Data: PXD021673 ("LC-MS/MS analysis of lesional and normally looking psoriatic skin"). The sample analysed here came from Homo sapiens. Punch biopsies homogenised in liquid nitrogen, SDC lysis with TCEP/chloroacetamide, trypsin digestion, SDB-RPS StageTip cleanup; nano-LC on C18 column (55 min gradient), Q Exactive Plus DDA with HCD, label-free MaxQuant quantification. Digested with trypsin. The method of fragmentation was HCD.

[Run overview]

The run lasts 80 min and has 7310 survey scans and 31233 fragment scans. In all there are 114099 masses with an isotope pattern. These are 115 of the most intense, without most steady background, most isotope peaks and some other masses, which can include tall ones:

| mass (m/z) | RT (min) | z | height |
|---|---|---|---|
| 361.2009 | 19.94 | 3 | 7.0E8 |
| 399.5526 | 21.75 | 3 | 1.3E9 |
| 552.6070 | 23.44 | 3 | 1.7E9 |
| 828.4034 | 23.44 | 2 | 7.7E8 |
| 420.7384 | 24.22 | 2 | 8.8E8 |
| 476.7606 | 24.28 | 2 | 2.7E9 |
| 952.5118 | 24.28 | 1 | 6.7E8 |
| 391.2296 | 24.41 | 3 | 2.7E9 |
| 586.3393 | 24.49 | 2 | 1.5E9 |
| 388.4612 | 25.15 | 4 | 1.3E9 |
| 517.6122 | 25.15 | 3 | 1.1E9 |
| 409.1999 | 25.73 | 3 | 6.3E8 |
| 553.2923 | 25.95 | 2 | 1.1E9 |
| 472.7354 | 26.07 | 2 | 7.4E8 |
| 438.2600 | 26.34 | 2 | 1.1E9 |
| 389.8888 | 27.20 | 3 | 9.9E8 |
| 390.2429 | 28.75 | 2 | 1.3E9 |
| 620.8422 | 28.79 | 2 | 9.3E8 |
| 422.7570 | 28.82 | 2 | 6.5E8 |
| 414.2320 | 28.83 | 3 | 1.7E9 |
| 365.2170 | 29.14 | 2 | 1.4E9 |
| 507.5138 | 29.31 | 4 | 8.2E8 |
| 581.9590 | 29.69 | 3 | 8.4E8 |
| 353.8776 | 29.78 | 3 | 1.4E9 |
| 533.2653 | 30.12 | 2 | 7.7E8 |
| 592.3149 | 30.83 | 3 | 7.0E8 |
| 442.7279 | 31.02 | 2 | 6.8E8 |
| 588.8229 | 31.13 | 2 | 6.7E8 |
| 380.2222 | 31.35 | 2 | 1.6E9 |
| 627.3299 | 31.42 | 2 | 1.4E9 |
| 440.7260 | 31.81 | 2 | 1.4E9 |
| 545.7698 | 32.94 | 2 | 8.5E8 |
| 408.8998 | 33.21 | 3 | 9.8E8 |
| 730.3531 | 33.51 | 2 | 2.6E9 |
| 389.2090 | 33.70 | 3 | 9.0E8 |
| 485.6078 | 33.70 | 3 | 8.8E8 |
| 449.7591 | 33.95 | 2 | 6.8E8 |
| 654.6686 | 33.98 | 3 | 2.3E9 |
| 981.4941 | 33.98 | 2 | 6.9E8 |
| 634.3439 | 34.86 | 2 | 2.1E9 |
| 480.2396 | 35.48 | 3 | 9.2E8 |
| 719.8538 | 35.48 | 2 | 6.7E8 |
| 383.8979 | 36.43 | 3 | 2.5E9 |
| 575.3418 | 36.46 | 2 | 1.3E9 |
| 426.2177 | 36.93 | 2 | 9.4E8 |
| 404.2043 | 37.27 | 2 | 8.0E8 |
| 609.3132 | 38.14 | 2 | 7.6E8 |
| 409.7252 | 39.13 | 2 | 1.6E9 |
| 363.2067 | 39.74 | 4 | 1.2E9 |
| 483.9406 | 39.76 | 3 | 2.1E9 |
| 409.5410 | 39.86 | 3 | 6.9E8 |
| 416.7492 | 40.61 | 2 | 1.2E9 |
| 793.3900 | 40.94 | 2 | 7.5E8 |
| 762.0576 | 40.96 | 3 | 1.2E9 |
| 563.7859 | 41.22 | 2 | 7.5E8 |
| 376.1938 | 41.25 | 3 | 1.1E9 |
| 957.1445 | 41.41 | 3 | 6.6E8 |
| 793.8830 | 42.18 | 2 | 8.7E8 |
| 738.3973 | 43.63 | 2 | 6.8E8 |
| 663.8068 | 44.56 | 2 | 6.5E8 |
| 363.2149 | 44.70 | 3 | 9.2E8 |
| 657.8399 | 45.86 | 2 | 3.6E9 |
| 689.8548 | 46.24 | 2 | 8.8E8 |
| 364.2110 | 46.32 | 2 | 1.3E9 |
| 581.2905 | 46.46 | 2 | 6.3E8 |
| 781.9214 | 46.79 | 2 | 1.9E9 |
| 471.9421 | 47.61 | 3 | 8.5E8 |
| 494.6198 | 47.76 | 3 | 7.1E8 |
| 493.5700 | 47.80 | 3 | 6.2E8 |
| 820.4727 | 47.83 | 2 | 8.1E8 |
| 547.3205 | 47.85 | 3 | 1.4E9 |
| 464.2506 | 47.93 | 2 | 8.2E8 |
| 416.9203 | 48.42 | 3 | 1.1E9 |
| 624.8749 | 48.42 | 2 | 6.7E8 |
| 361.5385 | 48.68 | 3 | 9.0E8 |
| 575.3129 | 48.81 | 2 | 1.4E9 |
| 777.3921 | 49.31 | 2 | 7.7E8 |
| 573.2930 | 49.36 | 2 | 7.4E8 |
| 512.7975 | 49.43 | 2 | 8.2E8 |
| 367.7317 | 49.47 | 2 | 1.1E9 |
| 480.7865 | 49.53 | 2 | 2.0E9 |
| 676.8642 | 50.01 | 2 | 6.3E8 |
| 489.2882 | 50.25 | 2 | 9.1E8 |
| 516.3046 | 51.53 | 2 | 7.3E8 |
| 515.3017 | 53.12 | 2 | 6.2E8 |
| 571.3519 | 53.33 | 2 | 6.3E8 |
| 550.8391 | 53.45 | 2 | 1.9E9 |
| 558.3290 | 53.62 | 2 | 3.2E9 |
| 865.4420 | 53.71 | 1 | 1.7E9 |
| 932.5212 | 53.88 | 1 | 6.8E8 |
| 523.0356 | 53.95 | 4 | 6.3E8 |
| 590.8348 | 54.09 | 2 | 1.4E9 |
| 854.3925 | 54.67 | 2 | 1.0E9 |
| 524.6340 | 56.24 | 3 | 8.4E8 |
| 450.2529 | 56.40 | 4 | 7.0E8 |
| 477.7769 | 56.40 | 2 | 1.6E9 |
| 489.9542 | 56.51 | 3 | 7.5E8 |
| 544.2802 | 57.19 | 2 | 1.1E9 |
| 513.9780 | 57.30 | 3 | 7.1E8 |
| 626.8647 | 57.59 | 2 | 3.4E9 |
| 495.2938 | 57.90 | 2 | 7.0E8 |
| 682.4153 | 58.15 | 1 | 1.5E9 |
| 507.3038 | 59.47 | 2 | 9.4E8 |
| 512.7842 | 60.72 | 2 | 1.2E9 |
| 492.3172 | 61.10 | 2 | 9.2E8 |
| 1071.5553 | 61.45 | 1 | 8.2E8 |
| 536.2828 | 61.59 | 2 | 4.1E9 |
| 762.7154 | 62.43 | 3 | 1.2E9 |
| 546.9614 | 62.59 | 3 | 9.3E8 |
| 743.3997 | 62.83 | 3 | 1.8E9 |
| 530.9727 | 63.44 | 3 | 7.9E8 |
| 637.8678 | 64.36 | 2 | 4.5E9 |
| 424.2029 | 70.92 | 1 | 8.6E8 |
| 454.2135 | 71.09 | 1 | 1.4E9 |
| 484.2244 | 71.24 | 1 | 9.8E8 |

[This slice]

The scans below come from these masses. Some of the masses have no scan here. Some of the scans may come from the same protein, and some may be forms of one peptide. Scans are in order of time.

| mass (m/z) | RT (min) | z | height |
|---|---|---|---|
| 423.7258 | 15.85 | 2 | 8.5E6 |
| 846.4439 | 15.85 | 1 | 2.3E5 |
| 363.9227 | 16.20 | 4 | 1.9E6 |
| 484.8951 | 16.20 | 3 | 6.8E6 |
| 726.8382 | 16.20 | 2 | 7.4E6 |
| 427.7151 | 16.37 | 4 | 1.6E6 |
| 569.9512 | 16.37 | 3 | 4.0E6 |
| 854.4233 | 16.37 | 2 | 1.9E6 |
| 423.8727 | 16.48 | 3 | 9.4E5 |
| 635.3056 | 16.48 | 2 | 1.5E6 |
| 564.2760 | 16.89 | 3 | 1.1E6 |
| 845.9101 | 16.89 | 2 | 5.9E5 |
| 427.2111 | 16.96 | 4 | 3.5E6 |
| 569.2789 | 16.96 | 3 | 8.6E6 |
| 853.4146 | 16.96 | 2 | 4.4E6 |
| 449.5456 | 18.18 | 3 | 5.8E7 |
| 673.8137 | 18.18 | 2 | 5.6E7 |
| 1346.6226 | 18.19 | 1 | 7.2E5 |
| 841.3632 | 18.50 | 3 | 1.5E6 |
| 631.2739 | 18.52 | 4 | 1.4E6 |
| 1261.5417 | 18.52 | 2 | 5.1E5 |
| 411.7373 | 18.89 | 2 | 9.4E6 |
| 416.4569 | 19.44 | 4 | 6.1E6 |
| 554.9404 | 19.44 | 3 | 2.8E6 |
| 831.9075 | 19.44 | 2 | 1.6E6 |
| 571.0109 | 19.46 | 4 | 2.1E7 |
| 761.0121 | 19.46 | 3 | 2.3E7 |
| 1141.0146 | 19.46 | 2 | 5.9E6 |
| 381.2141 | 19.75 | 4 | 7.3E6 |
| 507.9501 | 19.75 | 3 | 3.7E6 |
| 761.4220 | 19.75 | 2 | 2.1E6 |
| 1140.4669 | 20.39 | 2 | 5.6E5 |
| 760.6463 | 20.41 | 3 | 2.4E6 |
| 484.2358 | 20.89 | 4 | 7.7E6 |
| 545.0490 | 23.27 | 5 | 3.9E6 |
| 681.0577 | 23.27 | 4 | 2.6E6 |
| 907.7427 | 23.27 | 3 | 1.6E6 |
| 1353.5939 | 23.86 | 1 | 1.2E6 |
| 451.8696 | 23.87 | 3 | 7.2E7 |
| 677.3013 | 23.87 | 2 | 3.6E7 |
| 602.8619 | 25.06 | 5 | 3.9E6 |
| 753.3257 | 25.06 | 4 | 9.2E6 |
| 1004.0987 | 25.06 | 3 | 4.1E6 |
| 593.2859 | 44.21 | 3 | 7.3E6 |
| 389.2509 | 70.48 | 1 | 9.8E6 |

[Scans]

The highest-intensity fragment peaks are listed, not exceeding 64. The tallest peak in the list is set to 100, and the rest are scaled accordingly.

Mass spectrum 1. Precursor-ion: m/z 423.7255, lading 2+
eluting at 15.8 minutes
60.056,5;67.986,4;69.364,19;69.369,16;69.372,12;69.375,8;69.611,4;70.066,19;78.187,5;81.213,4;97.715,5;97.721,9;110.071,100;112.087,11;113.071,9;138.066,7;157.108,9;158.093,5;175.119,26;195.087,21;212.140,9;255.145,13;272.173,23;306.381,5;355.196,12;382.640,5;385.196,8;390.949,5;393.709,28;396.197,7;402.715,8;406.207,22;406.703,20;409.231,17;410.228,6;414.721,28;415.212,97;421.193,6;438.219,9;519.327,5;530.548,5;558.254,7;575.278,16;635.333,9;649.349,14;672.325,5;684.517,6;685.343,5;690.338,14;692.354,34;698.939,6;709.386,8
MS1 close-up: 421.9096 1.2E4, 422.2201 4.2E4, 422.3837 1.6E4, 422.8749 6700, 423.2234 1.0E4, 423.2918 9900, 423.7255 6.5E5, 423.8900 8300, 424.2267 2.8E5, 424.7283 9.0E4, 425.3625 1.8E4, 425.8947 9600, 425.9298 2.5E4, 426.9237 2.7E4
Putative peptide: HGSRHPR (prob. 99%)
Source protein: Filaggrin (FLG, P20930)
Peak assignments:
70.07	imm. P
110.07	imm. H
112.09	imm. R-NH3
157.11	y1-H2O
158.09	y1-NH3
175.12	y1
195.09	b2
255.15	y2-NH3
272.17	y2
355.20	y6++
409.23	y3
410.23	a4
414.72	precursor-H2O++
415.21	precursor-NH3++
421.19	b4-NH3
438.22	b4
558.25	b5-NH3
575.28	b5
635.33	y5-NH3
672.33	b6
692.35	y6-NH3
709.39	y6

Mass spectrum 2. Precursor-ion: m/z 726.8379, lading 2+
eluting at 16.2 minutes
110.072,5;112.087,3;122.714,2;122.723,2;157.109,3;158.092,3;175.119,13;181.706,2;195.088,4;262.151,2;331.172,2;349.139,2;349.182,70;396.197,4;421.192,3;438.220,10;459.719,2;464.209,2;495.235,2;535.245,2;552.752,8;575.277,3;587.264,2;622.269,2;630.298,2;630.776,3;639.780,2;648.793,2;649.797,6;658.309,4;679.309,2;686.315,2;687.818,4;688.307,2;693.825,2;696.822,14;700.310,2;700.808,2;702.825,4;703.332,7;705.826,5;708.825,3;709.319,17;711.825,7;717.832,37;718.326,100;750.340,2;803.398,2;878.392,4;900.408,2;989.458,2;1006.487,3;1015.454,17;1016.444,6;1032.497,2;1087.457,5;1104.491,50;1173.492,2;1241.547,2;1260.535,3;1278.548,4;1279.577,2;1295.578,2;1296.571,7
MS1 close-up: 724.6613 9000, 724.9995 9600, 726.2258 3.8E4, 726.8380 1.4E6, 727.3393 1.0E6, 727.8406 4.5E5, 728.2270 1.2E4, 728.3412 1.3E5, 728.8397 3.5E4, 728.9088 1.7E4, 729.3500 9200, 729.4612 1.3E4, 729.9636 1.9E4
Putative peptide: HGSRHQQSADSSR (prob. 99%)
Source protein: Filaggrin (FLG, P20930)
Peak assignments:
110.07	imm. H
112.09	imm. R-NH3
157.11	y1-H2O
158.09	y1-NH3
175.12	y1
195.09	b2
262.15	y2
331.17	y3-H2O
349.18	y3
421.19	b4-NH3
438.22	b4
459.72	b8++
464.21	y4
495.24	b9++
535.25	y5
552.75	b10++
575.28	b5
587.26	b11-H2O++
622.27	y6
630.78	b12-H2O++
639.78	b12++
649.80	y12-NH3++
658.31	y12++
686.32	b6-NH3
703.33	b6
717.83	precursor-H2O++
718.33	precursor-NH3++
750.34	y7
878.39	y8
900.41	b8-H2O
989.46	b9
1015.45	y9
1087.46	b10-NH3
1104.49	b10
1241.55	y11-NH3
1260.54	b12-H2O
1278.55	b12

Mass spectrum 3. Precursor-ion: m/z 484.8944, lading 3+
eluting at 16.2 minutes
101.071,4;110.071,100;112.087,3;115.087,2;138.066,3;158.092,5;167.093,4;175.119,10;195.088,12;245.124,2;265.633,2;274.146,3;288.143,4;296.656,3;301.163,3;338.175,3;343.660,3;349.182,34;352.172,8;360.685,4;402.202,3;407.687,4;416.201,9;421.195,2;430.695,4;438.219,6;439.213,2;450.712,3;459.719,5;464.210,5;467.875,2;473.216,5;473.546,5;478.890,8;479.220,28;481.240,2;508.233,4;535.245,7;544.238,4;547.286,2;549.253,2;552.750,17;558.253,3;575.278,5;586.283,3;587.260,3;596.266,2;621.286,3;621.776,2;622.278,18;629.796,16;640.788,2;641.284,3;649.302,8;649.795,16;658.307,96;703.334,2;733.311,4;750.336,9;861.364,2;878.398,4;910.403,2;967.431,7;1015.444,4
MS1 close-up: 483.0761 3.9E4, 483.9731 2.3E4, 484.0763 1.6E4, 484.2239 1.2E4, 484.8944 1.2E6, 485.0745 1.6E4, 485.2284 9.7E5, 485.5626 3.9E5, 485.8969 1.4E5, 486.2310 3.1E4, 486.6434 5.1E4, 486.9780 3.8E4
Same neutral mass as scan 2, at another charge and at about the same time. Recurring here: that scan's y1, y3, y4, y5, y6, y7, y8 and y12++.
Putative peptide: HGSRHQQSADSSR (prob. 99%)
Source protein: Filaggrin (FLG, P20930)
Peak assignments:
101.07	imm. Q
110.07	imm. H
112.09	imm. R-NH3
158.09	y1-NH3
167.09	a2
175.12	y1
195.09	b2
245.12	y2-NH3
288.14	b5++
301.16	int. GSR
343.66	b6-NH3++
349.18	y3
352.17	b6++
407.69	b7-NH3++
416.20	b7++
421.20	b4-NH3
430.70	y8-H2O++
438.22	b4
450.71	b8-H2O++
459.72	b8++
464.21	y4
478.89	precursor-H2O+++
479.22	precursor-NH3+++
508.23	y9++
535.25	y5
544.24	b10-NH3++
547.29	a5
552.75	b10++
558.25	b5-NH3
575.28	b5
586.28	y10++
587.26	b11-H2O++
596.27	b11++
621.29	y11-NH3++
622.28	y6
629.80	y11++
649.30	y12-H2O++
649.80	y12-NH3++
658.31	y12++
703.33	b6
733.31	y7-NH3
750.34	y7
861.36	y8-NH3
878.40	y8

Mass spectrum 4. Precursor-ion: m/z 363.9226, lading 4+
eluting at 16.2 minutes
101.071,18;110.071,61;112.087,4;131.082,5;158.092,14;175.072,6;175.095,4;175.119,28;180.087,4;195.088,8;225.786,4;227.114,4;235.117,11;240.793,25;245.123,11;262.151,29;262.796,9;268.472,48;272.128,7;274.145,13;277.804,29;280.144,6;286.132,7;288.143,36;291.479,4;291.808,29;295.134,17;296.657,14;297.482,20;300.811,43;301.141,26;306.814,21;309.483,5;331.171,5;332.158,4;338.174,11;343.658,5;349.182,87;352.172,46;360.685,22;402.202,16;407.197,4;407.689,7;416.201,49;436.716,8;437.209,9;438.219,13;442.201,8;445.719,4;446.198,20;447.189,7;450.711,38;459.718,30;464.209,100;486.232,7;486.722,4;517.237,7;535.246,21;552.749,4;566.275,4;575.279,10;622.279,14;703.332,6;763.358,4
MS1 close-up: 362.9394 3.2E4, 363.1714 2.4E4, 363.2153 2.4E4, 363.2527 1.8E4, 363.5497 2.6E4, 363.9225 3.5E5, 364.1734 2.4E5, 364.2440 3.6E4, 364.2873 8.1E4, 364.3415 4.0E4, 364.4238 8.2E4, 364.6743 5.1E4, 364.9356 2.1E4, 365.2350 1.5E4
Same neutral mass as scan 2, at another charge and at about the same time. The peaks in common include that scan's b8++, b10++, y1, y2, y3, y4, y5 and y6.
Putative peptide: HGSRHQQSADSSR (prob. 99%)
Source protein: Filaggrin (FLG, P20930)
Peak assignments:
101.07	imm. Q
110.07	imm. H
112.09	imm. R-NH3
158.09	y1-NH3
175.07	int. SS
175.10	y3++
175.12	y1
195.09	b2
235.12	b6+++
245.12	y2-NH3
262.15	y2
277.80	b7+++
288.14	b5++
306.81	b8+++
331.17	y3-H2O
332.16	y3-NH3
343.66	b6-NH3++
349.18	y3
352.17	b6++
407.20	b7-H2O++
407.69	b7-NH3++
416.20	b7++
438.22	b4
446.20	y4-H2O
450.71	b8-H2O++
459.72	b8++
464.21	y4
486.23	b9-H2O++
486.72	b9-NH3++
517.24	y5-H2O
535.25	y5
552.75	b10++
575.28	b5
622.28	y6
703.33	b6

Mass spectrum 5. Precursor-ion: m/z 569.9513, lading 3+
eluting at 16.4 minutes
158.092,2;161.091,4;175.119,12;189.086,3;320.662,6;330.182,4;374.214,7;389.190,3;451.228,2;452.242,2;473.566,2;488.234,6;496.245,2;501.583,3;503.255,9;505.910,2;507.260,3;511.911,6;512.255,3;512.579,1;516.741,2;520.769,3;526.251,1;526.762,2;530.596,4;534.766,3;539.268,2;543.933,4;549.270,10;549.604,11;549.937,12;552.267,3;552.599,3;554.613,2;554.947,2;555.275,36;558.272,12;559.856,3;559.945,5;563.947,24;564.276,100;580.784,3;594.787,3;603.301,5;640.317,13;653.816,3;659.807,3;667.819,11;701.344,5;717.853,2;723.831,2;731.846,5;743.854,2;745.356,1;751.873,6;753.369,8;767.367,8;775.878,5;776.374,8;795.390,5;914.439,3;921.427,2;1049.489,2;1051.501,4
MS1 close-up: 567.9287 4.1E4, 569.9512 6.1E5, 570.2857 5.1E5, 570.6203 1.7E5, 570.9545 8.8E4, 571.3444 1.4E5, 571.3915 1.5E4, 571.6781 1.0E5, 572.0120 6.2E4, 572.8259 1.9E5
Putative peptide: TSTGRRQGSHHEQAR (prob. 99%)
Source protein: Filaggrin (FLG, P20930)
Peak assignments:
158.09	y1-NH3
161.09	a2
175.12	y1
189.09	b2
320.66	y5++
330.18	b6++
374.21	y3
389.19	y6++
503.26	b5
507.26	y13+++
526.25	b10-NH3++
534.77	b10++
563.95	precursor-H2O+++
564.28	precursor-NH3+++
594.79	b11-NH3++
603.30	b11++
640.32	y5
667.82	b12++
701.34	y12-NH3++
731.85	b13++
751.87	y13-NH3++
767.37	b14++
795.39	y14-NH3++
914.44	b9-NH3
921.43	y8
1049.49	y9
1051.50	b10-NH3

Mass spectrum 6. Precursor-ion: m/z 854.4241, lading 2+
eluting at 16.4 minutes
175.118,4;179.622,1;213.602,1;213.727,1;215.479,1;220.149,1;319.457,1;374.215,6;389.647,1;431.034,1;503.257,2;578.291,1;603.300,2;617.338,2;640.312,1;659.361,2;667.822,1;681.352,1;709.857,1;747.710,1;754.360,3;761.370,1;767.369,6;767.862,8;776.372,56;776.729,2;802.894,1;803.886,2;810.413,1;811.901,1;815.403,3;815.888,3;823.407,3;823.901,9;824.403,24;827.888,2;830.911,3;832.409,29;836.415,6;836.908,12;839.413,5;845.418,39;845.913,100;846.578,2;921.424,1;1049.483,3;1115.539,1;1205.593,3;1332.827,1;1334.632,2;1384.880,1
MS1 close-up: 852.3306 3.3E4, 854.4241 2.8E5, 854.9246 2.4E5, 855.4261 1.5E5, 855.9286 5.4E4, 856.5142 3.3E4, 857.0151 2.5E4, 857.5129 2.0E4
Same neutral mass as scan 5, in a different charge state and at about the same time. Shared peaks include scan 5's b11++, b12++, b14++, y1, y3, y5, y8 and y9.
Putative peptide: TSTGRRQGSHHEQAR (prob. 99%)
Source protein: Filaggrin (FLG, P20930)
Peak assignments:
175.12	y1
374.22	y3
503.26	b5
603.30	b11++
640.31	y5
659.36	b6
667.82	b12++
681.35	y11++
709.86	y12++
767.37	b14++
803.89	y14++
845.42	precursor-H2O++
845.91	precursor-NH3++
921.42	y8
1049.48	y9
1205.59	b11
1334.63	b12

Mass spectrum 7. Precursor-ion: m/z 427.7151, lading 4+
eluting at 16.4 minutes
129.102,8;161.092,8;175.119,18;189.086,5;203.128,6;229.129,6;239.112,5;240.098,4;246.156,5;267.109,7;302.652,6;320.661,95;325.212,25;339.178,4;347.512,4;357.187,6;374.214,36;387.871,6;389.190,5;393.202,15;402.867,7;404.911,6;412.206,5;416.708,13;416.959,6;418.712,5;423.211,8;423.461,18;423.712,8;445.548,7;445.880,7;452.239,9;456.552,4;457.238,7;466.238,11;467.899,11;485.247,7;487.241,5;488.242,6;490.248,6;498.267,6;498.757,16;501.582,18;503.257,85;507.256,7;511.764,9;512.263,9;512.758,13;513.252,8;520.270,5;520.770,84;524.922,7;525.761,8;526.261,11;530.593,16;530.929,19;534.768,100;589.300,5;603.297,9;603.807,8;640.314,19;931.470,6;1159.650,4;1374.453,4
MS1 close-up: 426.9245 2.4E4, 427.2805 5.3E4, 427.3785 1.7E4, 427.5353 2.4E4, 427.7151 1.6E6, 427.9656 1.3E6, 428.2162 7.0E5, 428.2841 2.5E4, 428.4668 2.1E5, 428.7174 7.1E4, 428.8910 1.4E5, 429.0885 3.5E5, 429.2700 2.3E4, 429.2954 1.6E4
The same neutral mass as scan 5, in a different charge state and at about the same time. Recurring here: that scan's b10++, b11++, y1, y3, y5, y5++, y6++ and y13+++.
Putative peptide: TSTGRRQGSHHEQAR (prob. 99%)
Source protein: Filaggrin (FLG, P20930)
Peak assignments:
161.09	a2
175.12	y1
189.09	b2
229.13	y2-NH3
239.11	int. HE-CO
246.16	y2
267.11	int. HE
320.66	y5++
357.19	y3-NH3
374.21	y3
389.19	y6++
423.21	precursor-H2O++++
423.46	precursor-NH3++++
423.71	precursor-NH3++++ 13C
445.55	b12+++
445.88	b12+++ 13C
457.24	b9-H2O++
466.24	b9++
485.25	b5-H2O
503.26	b5
507.26	y13+++
525.76	b10-H2O++
534.77	b10++
603.30	b11++
640.31	y5
931.47	b9

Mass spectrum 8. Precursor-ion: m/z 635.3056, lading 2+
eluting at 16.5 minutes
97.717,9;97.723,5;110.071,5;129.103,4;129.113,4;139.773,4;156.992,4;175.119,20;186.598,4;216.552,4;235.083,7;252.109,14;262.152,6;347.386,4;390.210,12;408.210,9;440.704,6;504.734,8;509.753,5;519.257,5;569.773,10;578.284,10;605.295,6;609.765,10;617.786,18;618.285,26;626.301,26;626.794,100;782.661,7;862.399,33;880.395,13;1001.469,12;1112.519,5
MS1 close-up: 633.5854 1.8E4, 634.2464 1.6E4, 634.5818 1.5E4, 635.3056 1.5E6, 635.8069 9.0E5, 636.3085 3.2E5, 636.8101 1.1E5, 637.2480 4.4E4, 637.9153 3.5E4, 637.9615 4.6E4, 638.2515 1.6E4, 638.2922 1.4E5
Putative peptide: NHRGSAQEQSR (prob. 99%)
Source protein: Filaggrin (FLG, P20930)
Peak assignments:
110.07	imm. H
129.11	imm. R
175.12	y1
235.08	b2-NH3
252.11	b2
262.15	y2
390.21	y3
408.21	b3
440.70	b8++
504.73	b9++
509.75	y9++
519.26	y4
569.77	y10-NH3++
578.28	y10++
605.30	b6-H2O
626.30	precursor-H2O++
626.79	precursor-NH3++
862.40	y8
880.40	b8
1001.47	y9-NH3

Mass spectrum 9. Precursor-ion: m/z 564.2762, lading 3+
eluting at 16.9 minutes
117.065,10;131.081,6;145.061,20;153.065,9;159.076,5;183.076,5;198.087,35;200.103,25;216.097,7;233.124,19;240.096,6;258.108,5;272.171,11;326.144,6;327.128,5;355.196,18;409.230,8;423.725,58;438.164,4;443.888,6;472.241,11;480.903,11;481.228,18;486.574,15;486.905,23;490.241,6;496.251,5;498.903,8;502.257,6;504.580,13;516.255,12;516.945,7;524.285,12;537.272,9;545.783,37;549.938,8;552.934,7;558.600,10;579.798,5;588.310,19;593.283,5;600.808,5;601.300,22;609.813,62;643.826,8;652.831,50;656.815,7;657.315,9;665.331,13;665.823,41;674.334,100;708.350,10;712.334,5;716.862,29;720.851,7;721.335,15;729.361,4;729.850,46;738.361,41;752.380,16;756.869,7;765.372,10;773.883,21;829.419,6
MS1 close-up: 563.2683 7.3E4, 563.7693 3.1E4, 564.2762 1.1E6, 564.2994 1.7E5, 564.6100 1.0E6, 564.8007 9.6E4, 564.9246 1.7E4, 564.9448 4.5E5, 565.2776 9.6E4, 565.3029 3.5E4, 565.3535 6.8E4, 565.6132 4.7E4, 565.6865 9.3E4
Against scan 1, the neutral mass is about 844.37 Da heavier. Shared peaks include scan 1's y2, y3 and y6++.
Putative peptide: GSAQEQSR(cit)HGSRHPR (prob. 90%)
Source protein: Filaggrin (FLG, P20930)
Peak assignments:
117.07	a2
131.08	int. SA-CO
145.06	b2
159.08	int. SA
198.09	b3-H2O
200.10	int. AQ
216.10	b3
240.10	int. QE-H2O
258.11	int. QE
272.17	y2
326.14	b4-H2O
327.13	b4-NH3
355.20	y6++
409.23	y3
423.73	y7++
516.26	y13+++
537.27	y9-NH3++
545.78	y9++
558.60	precursor-NH3+++
600.81	y10-H2O++
601.30	y10-NH3++
609.81	y10++
665.33	y11-H2O++
665.82	y11-NH3++
674.33	y11++
729.36	y12-H2O++
729.85	y12-NH3++
738.36	y12++
765.37	y13-NH3++
773.88	y13++
829.42	y7-NH3

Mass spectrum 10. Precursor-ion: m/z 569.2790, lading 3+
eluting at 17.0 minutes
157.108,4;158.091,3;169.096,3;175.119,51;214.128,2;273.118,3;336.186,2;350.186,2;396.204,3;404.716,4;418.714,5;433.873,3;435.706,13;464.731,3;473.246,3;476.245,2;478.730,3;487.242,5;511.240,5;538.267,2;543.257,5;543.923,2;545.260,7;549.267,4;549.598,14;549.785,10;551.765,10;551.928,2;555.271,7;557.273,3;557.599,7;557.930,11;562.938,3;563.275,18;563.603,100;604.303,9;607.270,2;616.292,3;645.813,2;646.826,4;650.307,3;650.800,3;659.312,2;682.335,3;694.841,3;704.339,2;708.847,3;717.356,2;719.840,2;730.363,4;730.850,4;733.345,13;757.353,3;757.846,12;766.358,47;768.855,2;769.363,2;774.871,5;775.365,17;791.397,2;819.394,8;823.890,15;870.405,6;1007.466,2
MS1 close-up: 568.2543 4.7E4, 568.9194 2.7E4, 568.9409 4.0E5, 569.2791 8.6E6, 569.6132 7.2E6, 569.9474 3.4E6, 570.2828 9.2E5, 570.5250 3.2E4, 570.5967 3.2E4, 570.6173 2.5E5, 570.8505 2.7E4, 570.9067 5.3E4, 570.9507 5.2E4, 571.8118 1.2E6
Putative peptide: RGGRQGSHHEQSVDR (prob. 99%)
Source protein: Filaggrin (FLG, P20930)
Peak assignments:
157.11	y1-H2O
158.09	y1-NH3
175.12	y1
214.13	b2
273.12	y2-NH3
350.19	b7++
418.71	b8++
435.71	y7++
476.25	y4
478.73	b9-NH3++
487.24	b9++
543.26	b10-NH3++
551.77	b10++
563.28	precursor-H2O+++
563.60	precursor-NH3+++
604.30	y5
650.31	b12-H2O++
650.80	b12-NH3++
659.31	b12++
682.34	b7-NH3
708.85	b13++
733.35	y6
757.35	b14-H2O++
757.85	b14-NH3++
766.36	b14++
775.37	y14++
819.39	b8-NH3
870.41	y7
1007.47	y8

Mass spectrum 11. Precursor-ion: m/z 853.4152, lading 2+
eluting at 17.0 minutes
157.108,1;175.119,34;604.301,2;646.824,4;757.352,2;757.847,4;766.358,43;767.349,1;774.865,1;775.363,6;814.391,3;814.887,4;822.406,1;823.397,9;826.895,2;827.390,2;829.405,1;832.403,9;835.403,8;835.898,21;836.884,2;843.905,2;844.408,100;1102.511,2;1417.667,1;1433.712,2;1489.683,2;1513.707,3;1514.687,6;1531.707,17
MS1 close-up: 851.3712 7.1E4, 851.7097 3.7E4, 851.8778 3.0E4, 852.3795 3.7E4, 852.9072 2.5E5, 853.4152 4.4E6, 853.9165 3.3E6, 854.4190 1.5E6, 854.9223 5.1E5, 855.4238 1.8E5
Same neutral mass as scan 10, at another charge and at about the same time. Shared peaks include that scan's b14++, y1, y5 and y14++.
Putative peptide: RGGRQGSHHEQSVDR (prob. 60%)
Source protein: Filaggrin (FLG, P20930), if the peptide is right
Peak assignments:
157.11	y1-H2O
175.12	y1
604.30	y5
757.35	b14-H2O++
757.85	b14-NH3++
766.36	b14++
775.36	y14++
844.41	precursor-H2O++
1417.67	y12-H2O
1513.71	b14-H2O
1514.69	b14-NH3
1531.71	b14

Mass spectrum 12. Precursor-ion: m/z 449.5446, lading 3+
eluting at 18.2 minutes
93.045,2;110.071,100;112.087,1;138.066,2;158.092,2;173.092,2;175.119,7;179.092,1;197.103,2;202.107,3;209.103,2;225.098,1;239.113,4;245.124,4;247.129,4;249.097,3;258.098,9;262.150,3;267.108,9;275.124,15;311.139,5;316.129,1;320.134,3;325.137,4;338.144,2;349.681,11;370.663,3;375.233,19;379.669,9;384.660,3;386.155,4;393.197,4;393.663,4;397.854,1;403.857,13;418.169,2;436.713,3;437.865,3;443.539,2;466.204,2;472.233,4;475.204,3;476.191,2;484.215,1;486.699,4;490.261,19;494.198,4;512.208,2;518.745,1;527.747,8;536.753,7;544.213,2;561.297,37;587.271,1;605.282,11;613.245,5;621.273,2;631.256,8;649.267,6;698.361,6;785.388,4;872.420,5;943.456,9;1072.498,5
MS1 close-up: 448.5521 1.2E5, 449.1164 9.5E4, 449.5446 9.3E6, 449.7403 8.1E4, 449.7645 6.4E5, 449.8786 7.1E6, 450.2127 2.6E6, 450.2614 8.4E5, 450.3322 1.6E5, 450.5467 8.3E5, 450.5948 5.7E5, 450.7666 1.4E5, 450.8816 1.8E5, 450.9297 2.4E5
Putative peptide: HHEASSHADISR (prob. 99%)
Source protein: Filaggrin (FLG, P20930)
Peak assignments:
110.07	imm. H
112.09	imm. R-NH3
138.07	b2++
158.09	y1-NH3
175.12	y1
197.10	int. SH-CO
209.10	int. HA
225.10	int. SH
239.11	int. HE-CO
245.12	y2-NH3
247.13	a2
249.10	int. HE-H2O
262.15	y2
267.11	int. HE
275.12	b2
316.13	b6-H2O++
320.13	int. HEA-H2O
325.14	b6++
338.14	int. HEA
349.68	y6++
375.23	y3
384.66	b7-H2O++
386.16	b3-H2O
393.20	y7++
393.66	b7++
403.86	y11+++
436.71	y8++
443.54	precursor-H2O+++
472.23	y9++
475.20	b4
486.70	b9++
490.26	y4
527.75	y10-H2O++
536.75	y10++
561.30	y5
605.28	y11++
621.27	a6
631.26	b6-H2O
649.27	b6
698.36	y6
785.39	y7
872.42	y8
943.46	y9
1072.50	y10

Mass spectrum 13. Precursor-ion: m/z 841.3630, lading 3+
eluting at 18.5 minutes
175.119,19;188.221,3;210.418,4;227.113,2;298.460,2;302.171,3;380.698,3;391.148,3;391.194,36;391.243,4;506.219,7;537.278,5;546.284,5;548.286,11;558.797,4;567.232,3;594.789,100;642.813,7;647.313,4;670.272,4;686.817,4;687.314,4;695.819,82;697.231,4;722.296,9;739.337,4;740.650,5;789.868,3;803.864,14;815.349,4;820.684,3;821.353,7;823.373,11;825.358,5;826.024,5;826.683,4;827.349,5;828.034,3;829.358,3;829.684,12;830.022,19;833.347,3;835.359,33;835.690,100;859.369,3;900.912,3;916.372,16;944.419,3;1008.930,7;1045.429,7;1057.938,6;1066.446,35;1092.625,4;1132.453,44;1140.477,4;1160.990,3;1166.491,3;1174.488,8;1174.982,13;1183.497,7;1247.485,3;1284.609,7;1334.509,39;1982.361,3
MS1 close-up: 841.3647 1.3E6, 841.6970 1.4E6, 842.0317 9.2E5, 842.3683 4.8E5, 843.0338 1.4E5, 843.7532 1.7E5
Putative peptide: SRRQGSSVSQDSDSEGHSEDSER (prob. 99%)
Source protein: Filaggrin (FLG, P20930)
Peak assignments:
175.12	y1
227.11	b2-NH3
391.19	y3
506.22	y4
537.28	b10++
594.79	b11++
686.82	b13-H2O++
687.31	b13-NH3++
695.82	b13++
722.30	y6
739.34	b14++
803.86	b15++
823.37	b16-H2O++
835.36	precursor-H2O+++
835.69	precursor-NH3+++
859.37	y7
900.91	b17++
916.37	y8
944.42	b18++
1008.93	b19++
1045.43	y9
1057.94	b20-NH3++
1066.45	b20++
1132.45	y10
1174.49	b22++
1174.98	b22++ 13C
1247.49	y11
1334.51	y12

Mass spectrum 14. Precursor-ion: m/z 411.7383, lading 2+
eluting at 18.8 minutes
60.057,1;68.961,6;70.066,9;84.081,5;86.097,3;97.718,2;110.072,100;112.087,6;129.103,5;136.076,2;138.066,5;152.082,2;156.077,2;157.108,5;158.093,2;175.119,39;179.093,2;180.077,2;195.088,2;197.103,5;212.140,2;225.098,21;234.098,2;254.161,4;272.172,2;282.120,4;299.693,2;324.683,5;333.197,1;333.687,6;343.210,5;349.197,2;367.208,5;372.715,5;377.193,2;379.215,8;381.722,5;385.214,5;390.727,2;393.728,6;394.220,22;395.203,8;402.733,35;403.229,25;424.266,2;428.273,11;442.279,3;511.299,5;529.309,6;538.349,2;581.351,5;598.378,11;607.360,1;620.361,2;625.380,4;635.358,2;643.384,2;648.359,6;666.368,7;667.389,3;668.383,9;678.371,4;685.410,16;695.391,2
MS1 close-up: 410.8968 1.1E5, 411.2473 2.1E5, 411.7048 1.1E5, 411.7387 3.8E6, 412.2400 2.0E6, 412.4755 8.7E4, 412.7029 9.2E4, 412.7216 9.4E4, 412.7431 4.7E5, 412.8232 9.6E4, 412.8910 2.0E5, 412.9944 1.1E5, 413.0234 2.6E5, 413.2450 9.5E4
Putative peptide: HSGIPRR (prob. 98%)
Source protein: Filaggrin (FLG, P20930)
Peak assignments:
70.07	imm. P
86.10	imm. L/I
110.07	imm. H
112.09	imm. R-NH3
157.11	y1-H2O
158.09	y1-NH3
175.12	y1
197.10	a2
225.10	b2
254.16	int. PR
282.12	b3
299.69	y5++
324.68	b6++
343.21	y6++
367.21	a4
377.19	b4-H2O
395.20	b4
402.73	precursor-H2O++
403.23	precursor-NH3++
424.27	int. GIPR
428.27	y3
581.35	y5-NH3
598.38	y5
620.36	a6
648.36	b6
668.38	y6-NH3
685.41	y6

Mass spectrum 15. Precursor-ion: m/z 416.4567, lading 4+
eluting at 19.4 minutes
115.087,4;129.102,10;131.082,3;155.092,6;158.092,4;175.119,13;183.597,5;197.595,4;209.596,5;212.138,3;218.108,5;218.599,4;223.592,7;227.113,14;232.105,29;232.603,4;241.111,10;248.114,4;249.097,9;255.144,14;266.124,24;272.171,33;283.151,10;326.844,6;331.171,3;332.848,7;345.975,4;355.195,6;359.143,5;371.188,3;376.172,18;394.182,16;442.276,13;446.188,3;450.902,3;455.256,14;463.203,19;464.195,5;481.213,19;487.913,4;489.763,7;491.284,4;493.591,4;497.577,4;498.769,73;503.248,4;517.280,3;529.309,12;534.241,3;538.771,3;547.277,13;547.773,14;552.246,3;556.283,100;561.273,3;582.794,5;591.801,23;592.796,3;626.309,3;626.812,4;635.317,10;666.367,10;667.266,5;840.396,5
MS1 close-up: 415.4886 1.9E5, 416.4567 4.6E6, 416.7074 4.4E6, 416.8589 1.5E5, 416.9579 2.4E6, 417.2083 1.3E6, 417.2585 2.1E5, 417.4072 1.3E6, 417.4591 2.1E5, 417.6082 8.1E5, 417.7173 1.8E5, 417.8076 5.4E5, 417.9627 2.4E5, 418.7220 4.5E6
Putative peptide: HQQSADSSRHSGIPR (prob. 99%)
Source protein: Filaggrin (FLG, P20930)
Peak assignments:
158.09	y1-NH3
175.12	y1
197.60	b3++
232.11	b4-H2O++
241.11	b4++
248.11	b2-H2O
249.10	b2-NH3
255.14	y2-NH3
266.12	b2
272.17	y2
331.17	int. SSR
332.85	y9+++
355.20	int. SGIP
371.19	y10+++
376.17	b3-H2O
394.18	b3
442.28	y4
455.26	y8++
463.20	b4-H2O
481.21	b4
489.76	y9-H2O++
498.77	y9++
529.31	y5
534.24	b5-H2O
547.28	y10-H2O++
547.77	y10-NH3++
552.25	b5
556.28	y10++
582.79	y11-H2O++
591.80	y11++
626.31	y12-H2O++
626.81	y12-H2O++ 13C
635.32	y12++
666.37	y6

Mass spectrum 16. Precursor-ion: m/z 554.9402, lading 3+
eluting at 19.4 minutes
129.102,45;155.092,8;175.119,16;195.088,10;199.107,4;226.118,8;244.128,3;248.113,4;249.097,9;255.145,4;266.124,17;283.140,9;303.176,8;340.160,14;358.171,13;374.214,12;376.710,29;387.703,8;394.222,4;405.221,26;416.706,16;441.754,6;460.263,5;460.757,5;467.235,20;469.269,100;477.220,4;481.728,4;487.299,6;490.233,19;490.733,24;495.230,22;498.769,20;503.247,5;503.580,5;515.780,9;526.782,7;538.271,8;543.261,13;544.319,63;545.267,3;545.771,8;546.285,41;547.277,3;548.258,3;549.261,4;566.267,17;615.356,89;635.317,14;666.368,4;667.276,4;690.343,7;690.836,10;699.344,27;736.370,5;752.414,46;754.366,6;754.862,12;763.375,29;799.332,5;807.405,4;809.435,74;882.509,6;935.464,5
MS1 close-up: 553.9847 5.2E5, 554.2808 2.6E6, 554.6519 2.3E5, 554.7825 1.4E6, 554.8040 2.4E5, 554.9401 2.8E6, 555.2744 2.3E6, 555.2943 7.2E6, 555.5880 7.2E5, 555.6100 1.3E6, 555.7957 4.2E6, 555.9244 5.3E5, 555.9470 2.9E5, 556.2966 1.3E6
The same neutral mass as scan 15, at another charge and at about the same time. Recurring here: that scan's b2, y1, y6, y9++ and y12++.
Putative peptide: HQQSADSSRHSGIPR (prob. 90%)
Source protein: Filaggrin (FLG, P20930)
Peak assignments:
175.12	y1
248.11	b2-H2O
249.10	b2-NH3
255.15	y2-NH3
266.12	b2
498.77	y9++
547.28	y10-H2O++
549.26	precursor-NH3+++
635.32	y12++
666.37	y6
667.28	b6
690.34	y13-H2O++
690.84	y13-NH3++
699.34	y13++
754.37	y14-H2O++
754.86	y14-NH3++
763.38	y14++

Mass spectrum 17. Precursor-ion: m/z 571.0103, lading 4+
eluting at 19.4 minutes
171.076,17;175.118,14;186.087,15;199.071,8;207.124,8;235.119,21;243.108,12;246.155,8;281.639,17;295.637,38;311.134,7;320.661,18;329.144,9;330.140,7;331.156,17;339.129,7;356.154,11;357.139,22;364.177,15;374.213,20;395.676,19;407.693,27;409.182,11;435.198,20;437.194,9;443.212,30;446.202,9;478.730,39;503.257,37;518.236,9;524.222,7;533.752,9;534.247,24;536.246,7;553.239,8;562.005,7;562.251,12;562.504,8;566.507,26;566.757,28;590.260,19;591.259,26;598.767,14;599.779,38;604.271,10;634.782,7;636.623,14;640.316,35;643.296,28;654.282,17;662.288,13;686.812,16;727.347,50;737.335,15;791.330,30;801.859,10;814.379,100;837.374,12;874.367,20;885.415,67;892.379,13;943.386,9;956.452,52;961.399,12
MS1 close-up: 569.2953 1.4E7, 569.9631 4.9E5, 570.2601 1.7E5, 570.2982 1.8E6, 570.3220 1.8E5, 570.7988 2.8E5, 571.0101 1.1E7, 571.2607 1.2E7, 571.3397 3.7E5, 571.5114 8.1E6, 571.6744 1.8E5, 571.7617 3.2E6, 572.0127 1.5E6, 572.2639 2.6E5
Putative peptide: QSGTPHAETSSGGQAASSHEQAR (prob. 99%)
Source protein: Filaggrin (FLG, P20930)
Peak assignments:
175.12	y1
186.09	int. GQ
199.07	b2-NH3
207.12	int. PH-CO
235.12	int. PH
243.11	int. GGQ
246.16	y2
295.64	b6-H2O++
311.13	int. EQA-H2O
320.66	y5++
329.14	int. EQA
330.14	int. SGGQ
331.16	b7-H2O++
356.15	b4-H2O
357.14	b4-NH3
364.18	y6++
374.21	y3
395.68	b8-H2O++
407.69	y7++
435.20	int. PHAE
443.21	y8++
446.20	b9-H2O++
478.73	y9++
503.26	y4
533.75	y10-H2O++
534.25	y10-NH3++
536.25	int. PHAET
566.51	precursor-H2O++++
566.76	precursor-NH3++++
599.78	y12++
604.27	y18+++
634.78	y13-NH3++
636.62	y19+++
640.32	y5
643.30	y13++
654.28	b14-H2O++
662.29	b7-NH3
686.81	y14++
727.35	y6
737.34	y15++
791.33	b8-NH3
801.86	y16++
814.38	y7
837.37	y17++
885.42	y8
892.38	b9-NH3
956.45	y9

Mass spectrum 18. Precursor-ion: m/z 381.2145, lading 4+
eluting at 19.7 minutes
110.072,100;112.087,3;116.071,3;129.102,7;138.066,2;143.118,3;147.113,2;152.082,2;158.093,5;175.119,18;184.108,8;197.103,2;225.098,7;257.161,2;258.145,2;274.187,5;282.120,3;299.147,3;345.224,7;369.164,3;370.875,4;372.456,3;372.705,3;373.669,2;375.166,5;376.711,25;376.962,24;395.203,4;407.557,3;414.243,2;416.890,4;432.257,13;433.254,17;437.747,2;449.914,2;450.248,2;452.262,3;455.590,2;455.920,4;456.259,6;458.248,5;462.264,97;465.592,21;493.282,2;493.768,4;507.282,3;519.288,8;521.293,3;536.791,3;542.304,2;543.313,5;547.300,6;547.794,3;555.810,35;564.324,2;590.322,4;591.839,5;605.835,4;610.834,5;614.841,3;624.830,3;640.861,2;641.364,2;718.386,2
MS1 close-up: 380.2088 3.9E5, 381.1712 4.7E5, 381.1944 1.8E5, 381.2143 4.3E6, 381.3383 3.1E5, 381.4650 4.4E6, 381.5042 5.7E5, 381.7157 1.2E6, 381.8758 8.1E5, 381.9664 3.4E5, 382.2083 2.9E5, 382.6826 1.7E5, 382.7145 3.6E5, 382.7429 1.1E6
Against scan 14, this peptide measures about 699.37 Da heavier. The peaks in common include scan 14's b2, b3, b4 and y1.
Putative peptide: HSGIPRRQASSAVR (prob. 99%)
Source protein: Filaggrin (FLG, P20930)
Peak assignments:
110.07	imm. H
112.09	imm. R-NH3
158.09	y1-NH3
175.12	y1
197.10	a2
225.10	b2
257.16	y2-NH3
258.15	int. SGI
274.19	y2
282.12	b3
345.22	y3
376.71	precursor-H2O++++
376.96	precursor-NH3++++
395.20	b4
414.24	y11+++
416.89	b12+++
432.26	y4
433.25	y12+++
437.75	y8++
449.91	b13+++
450.25	b13+++ 13C
458.25	b8-NH3++
462.26	y13+++
493.77	b9-NH3++
507.28	y9-NH3++
519.29	y5
536.79	b10-H2O++
555.81	y10-NH3++
564.32	y10++
590.32	y6
624.83	b12++
640.86	y12-NH3++
641.36	y12-NH3++ 13C
718.39	y7

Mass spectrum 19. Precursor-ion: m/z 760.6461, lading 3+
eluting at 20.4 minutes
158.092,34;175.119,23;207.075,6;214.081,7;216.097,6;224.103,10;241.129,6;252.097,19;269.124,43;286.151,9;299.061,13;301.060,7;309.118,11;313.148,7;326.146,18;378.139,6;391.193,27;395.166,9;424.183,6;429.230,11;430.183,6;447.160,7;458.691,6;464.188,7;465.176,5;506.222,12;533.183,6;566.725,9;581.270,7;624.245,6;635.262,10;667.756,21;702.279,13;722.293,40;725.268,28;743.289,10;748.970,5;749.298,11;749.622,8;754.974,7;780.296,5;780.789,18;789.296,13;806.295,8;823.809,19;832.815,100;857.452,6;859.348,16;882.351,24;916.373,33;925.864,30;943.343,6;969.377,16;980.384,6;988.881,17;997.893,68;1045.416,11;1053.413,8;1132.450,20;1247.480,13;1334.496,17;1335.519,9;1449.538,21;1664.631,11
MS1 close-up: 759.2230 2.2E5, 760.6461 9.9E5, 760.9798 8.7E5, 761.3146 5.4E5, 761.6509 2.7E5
Compared with scan 13, the neutral mass is about 242.15 Da lighter. Recurring here: scan 13's y3, y4, y6, y8, y9, y10, y11 and y12. Moved by the same mass, divided by the ion's charge: scan 13's b22++ to 1053.41 (b20++ here).
Putative peptide: R(cit)QGSSVSQDSDSEGHSEDSER (prob. 99%)
Source protein: Filaggrin (FLG, P20930)
Peak assignments:
158.09	y1-NH3
175.12	y1
216.10	int. SQ
269.12	b2-NH3
286.15	b2
326.15	b3-NH3
391.19	y3
430.18	y7++
458.69	y8++
506.22	y4
566.73	y10++
624.25	y11++
635.26	y5
667.76	y12++
702.28	b14-H2O++
722.29	y6
725.27	y13++
754.97	precursor-NH3+++
780.30	y14-H2O++
780.79	y14-NH3++
789.30	y14++
823.81	y15-H2O++
832.82	y15++
859.35	y7
882.35	y16++
916.37	y8
925.86	y17++
969.38	y18++
980.38	b19-NH3++
988.88	b19++
997.89	y19++
1045.42	y9
1053.41	b20++
1132.45	y10
1247.48	y11
1334.50	y12
1449.54	y13
1664.63	y15

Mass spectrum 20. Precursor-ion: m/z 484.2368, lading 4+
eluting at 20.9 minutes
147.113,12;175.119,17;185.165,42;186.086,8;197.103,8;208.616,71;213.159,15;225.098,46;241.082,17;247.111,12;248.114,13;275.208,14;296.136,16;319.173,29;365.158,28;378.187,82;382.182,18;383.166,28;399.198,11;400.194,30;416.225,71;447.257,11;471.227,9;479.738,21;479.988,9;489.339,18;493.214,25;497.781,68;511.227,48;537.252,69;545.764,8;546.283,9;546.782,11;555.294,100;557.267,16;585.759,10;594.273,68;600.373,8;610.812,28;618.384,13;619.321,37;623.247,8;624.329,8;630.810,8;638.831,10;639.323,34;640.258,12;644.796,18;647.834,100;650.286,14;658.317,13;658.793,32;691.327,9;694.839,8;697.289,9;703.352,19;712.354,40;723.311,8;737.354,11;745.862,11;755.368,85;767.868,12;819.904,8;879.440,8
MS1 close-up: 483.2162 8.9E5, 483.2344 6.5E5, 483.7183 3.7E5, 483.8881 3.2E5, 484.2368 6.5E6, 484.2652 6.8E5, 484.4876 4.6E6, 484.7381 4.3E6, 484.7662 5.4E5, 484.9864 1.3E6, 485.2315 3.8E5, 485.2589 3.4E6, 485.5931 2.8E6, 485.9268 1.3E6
Putative peptide: HSASQEGQDTIRAHPGSR (prob. 99%)
Source protein: Filaggrin (FLG, P20930)
Peak assignments:
175.12	y1
186.09	int. GQ
197.10	a2
208.62	y4++
225.10	b2
247.11	b5-H2O++
296.14	b3
319.17	y3
365.16	b4-H2O
383.17	b4
399.20	y4-NH3
416.23	y4
447.26	y8++
479.74	precursor-H2O++++
479.99	precursor-H2O++++ 13C
493.21	b5-H2O
497.78	y9++
511.23	b5
546.28	y10-H2O++
546.78	y10-NH3++
555.29	y10++
610.81	y11-NH3++
619.32	y11++
623.25	b6-NH3
638.83	y12-H2O++
639.32	y12-NH3++
647.83	y12++
691.33	b13++
697.29	b7
703.35	y13-H2O++
712.35	y13++
767.87	y14-NH3++
819.90	y15++

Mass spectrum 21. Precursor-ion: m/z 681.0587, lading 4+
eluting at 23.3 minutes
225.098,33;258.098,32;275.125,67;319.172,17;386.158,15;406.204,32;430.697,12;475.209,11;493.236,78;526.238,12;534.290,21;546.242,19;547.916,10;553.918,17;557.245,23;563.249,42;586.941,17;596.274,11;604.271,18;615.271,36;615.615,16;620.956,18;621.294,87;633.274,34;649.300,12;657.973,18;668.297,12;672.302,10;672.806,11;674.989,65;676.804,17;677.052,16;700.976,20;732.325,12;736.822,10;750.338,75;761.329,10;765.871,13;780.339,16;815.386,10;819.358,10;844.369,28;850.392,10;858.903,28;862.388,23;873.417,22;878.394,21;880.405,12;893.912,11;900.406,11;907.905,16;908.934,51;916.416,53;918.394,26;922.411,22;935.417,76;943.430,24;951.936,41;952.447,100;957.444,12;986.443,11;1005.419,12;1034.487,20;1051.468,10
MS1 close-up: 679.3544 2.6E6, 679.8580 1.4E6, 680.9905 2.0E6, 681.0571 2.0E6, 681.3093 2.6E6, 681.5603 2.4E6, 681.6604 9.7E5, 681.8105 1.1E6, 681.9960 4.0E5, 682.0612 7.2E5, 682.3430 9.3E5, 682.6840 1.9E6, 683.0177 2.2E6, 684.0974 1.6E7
Putative peptide: HHEAASWADSSRHSQVGQEQSSGSR (prob. 99%)
Source protein: Filaggrin (FLG, P20930)
Peak assignments:
225.10	int. HS
275.13	b2
319.17	y3
386.16	b3-H2O
406.20	y4
430.70	y8-H2O++
475.21	b4
493.24	y5
546.24	b5
563.25	b15+++
596.27	b16+++
604.27	y6-NH3
621.29	y6
633.27	b6
668.30	b12++
676.80	precursor-NH3++++
677.05	precursor-NH3++++ 13C
700.98	b19+++
732.33	y7-H2O
736.82	b13++
750.34	y7
780.34	b14++
815.39	y15++
819.36	b7
844.37	b15++
850.39	y16-NH3++
858.90	y16++
878.39	y8
893.91	b16++
907.91	y17-NH3++
916.42	y17++
918.39	y9-NH3
922.41	b17++
935.42	y9
943.43	y18-NH3++
951.94	y18++
986.44	b18++
1005.42	b9
1034.49	y10

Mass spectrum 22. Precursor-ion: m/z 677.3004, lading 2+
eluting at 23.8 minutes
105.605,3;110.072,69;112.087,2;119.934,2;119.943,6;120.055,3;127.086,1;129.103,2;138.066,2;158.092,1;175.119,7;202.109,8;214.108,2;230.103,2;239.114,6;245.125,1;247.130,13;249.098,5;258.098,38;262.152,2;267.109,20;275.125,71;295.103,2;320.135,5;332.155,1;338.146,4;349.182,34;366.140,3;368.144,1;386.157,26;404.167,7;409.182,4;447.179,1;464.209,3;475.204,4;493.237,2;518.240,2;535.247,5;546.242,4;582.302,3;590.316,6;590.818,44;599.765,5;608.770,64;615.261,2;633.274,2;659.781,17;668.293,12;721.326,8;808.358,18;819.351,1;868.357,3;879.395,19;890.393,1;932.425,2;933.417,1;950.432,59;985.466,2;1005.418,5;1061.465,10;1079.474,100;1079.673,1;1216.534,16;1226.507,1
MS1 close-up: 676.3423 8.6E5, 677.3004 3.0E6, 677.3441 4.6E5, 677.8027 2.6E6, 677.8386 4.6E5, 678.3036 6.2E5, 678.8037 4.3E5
Against scan 21, this peptide measures about 1367.62 Da lighter. Recurring here: scan 21's b2, b4, b5, b6, b7 and b9.
Putative peptide: HHEAASWADSSR (prob. 99%)
Source protein: Filaggrin (FLG, P20930)
Peak assignments:
110.07	imm. H
112.09	imm. R-NH3
158.09	y1-NH3
175.12	y1
239.11	int. HE-CO
245.13	y2-NH3
247.13	a2
249.10	int. HE-H2O
262.15	y2
267.11	int. HE
275.13	b2
320.14	int. HEA-H2O
332.16	y3-NH3
338.15	int. HEA
349.18	y3
386.16	b3-H2O
404.17	b3
409.18	int. HEAA
447.18	y4-NH3
464.21	y4
475.20	b4
535.25	y5
546.24	b5
599.77	y11-H2O++
608.77	y11++
615.26	b6-H2O
633.27	b6
668.29	precursor-H2O++
721.33	y6
808.36	y7
819.35	b7
879.40	y8
890.39	b8
932.43	y9-H2O
950.43	y9
1005.42	b9
1061.47	y10-H2O
1079.47	y10
1216.53	y11

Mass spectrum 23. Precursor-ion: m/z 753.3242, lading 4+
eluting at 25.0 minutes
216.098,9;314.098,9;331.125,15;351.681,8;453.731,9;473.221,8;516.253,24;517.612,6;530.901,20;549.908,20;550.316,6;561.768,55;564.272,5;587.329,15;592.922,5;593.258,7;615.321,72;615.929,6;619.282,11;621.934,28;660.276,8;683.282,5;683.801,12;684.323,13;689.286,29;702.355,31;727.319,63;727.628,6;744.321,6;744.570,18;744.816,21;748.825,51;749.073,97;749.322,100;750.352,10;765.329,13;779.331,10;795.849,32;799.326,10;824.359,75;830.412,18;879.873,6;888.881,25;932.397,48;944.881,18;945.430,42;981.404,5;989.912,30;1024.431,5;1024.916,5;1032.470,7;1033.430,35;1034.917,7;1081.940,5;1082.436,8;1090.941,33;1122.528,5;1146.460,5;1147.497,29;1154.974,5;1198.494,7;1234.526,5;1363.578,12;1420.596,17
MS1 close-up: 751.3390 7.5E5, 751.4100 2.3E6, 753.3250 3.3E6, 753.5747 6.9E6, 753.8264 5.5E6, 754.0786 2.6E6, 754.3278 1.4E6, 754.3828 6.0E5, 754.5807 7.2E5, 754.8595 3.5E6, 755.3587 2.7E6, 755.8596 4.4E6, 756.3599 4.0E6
Putative peptide: RQGSSVSQDSDSEGHSEDSERWSGSASR (prob. 99%)
Source protein: Filaggrin (FLG, P20930)
Peak assignments:
216.10	int. SQ
331.13	int. SQD
351.68	b7++
453.73	y8++
473.22	b9++
516.25	b5
530.90	y14+++
549.91	y15+++
561.77	y10++
564.27	y6
587.33	a6
592.92	y16+++
593.26	y16+++ 13C
615.32	b6
619.28	y11++
621.93	y17+++
660.28	y18+++
683.80	y12++
689.29	y19+++
702.36	b7
727.32	y13++
727.63	y20+++
748.83	precursor-H2O++++
749.07	precursor-NH3++++
749.32	precursor-NH3++++ 13C
750.35	y7
779.33	b15++
795.85	y14++
799.33	y22+++
824.36	y15++
830.41	b8
879.87	y16-H2O++
888.88	y16++
932.40	y17++
944.88	b18++
945.43	b9
981.40	y18-NH3++
989.91	y18++
1024.92	y19-NH3++
1032.47	b10
1033.43	y19++
1081.94	y20-H2O++
1082.44	y20-NH3++
1090.94	y20++
1122.53	y10
1146.46	y21-NH3++
1147.50	b11
1154.97	y21++
1198.49	y22++
1234.53	b12
1363.58	b13
1420.60	b14

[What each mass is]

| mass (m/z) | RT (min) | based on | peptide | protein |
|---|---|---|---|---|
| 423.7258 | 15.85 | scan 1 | HGSRHPR | FLG |
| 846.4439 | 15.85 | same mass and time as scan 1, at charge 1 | HGSRHPR | FLG |
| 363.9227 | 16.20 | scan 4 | HGSRHQQSADSSR | FLG |
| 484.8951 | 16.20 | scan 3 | HGSRHQQSADSSR | FLG |
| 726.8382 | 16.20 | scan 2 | HGSRHQQSADSSR | FLG |
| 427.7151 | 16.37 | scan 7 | TSTGRRQGSHHEQAR | FLG |
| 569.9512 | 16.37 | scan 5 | TSTGRRQGSHHEQAR | FLG |
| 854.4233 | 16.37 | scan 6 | TSTGRRQGSHHEQAR | FLG |
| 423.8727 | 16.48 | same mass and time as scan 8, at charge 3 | NHRGSAQEQSR | FLG |
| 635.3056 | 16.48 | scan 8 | NHRGSAQEQSR | FLG |
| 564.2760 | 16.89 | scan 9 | GSAQEQSR(cit)HGSRHPR | FLG |
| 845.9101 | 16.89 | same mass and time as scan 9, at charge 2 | GSAQEQSR(cit)HGSRHPR | FLG |
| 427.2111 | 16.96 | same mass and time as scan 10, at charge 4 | RGGRQGSHHEQSVDR | FLG |
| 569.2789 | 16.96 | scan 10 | RGGRQGSHHEQSVDR | FLG |
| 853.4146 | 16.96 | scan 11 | RGGRQGSHHEQSVDR (uncertain) | FLG, if the peptide is right |
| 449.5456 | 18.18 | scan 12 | HHEASSHADISR | FLG |
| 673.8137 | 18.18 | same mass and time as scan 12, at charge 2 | HHEASSHADISR | FLG |
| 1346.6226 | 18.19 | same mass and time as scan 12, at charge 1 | HHEASSHADISR | FLG |
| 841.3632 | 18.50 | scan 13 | SRRQGSSVSQDSDSEGHSEDSER | FLG |
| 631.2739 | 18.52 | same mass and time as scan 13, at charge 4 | SRRQGSSVSQDSDSEGHSEDSER | FLG |
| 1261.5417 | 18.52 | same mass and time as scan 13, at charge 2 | SRRQGSSVSQDSDSEGHSEDSER | FLG |
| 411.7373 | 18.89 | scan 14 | HSGIPRR | FLG |
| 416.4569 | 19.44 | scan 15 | HQQSADSSRHSGIPR | FLG |
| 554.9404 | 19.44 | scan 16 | HQQSADSSRHSGIPR | FLG |
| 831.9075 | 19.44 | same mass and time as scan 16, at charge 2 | HQQSADSSRHSGIPR | FLG |
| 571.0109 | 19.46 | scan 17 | QSGTPHAETSSGGQAASSHEQAR | FLG |
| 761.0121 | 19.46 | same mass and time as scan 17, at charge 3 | QSGTPHAETSSGGQAASSHEQAR | FLG |
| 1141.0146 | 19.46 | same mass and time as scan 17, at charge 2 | QSGTPHAETSSGGQAASSHEQAR | FLG |
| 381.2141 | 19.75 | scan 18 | HSGIPRRQASSAVR | FLG |
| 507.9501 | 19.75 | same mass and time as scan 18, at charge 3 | HSGIPRRQASSAVR | FLG |
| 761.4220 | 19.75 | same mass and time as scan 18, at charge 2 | HSGIPRRQASSAVR | FLG |
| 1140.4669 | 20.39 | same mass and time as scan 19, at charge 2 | R(cit)QGSSVSQDSDSEGHSEDSER | FLG |
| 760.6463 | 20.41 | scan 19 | R(cit)QGSSVSQDSDSEGHSEDSER | FLG |
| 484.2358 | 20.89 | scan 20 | HSASQEGQDTIRAHPGSR | FLG |
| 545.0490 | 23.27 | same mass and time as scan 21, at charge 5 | HHEAASWADSSRHSQVGQEQSSGSR | FLG |
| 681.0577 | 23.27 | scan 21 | HHEAASWADSSRHSQVGQEQSSGSR | FLG |
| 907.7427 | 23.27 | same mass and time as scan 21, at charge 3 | HHEAASWADSSRHSQVGQEQSSGSR | FLG |
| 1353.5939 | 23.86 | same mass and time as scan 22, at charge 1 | HHEAASWADSSR | FLG |
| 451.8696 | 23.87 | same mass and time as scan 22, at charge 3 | HHEAASWADSSR | FLG |
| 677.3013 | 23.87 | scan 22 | HHEAASWADSSR | FLG |
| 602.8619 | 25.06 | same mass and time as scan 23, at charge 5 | RQGSSVSQDSDSEGHSEDSERWSGSASR | FLG |
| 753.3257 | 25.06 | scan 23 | RQGSSVSQDSDSEGHSEDSERWSGSASR | FLG |
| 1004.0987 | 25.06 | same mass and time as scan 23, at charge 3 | RQGSSVSQDSDSEGHSEDSERWSGSASR | FLG |
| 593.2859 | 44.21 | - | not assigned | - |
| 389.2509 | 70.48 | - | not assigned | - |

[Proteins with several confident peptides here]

- Scans 1, 2, 3, 4, 5, 6, 7, 8, 9, 10, 12, 13, 14, 15, 16, 17, 18, 19, 20, 21, 22 and 23: 17 peptides of Filaggrin (FLG, P20930). These scans cover residues 913-924, 939-986, 1004-1026, 1033-1059, 1136-1150, 1155-1187 and 1237-1261 of its 4061 residues. Scan 11 may belong here too.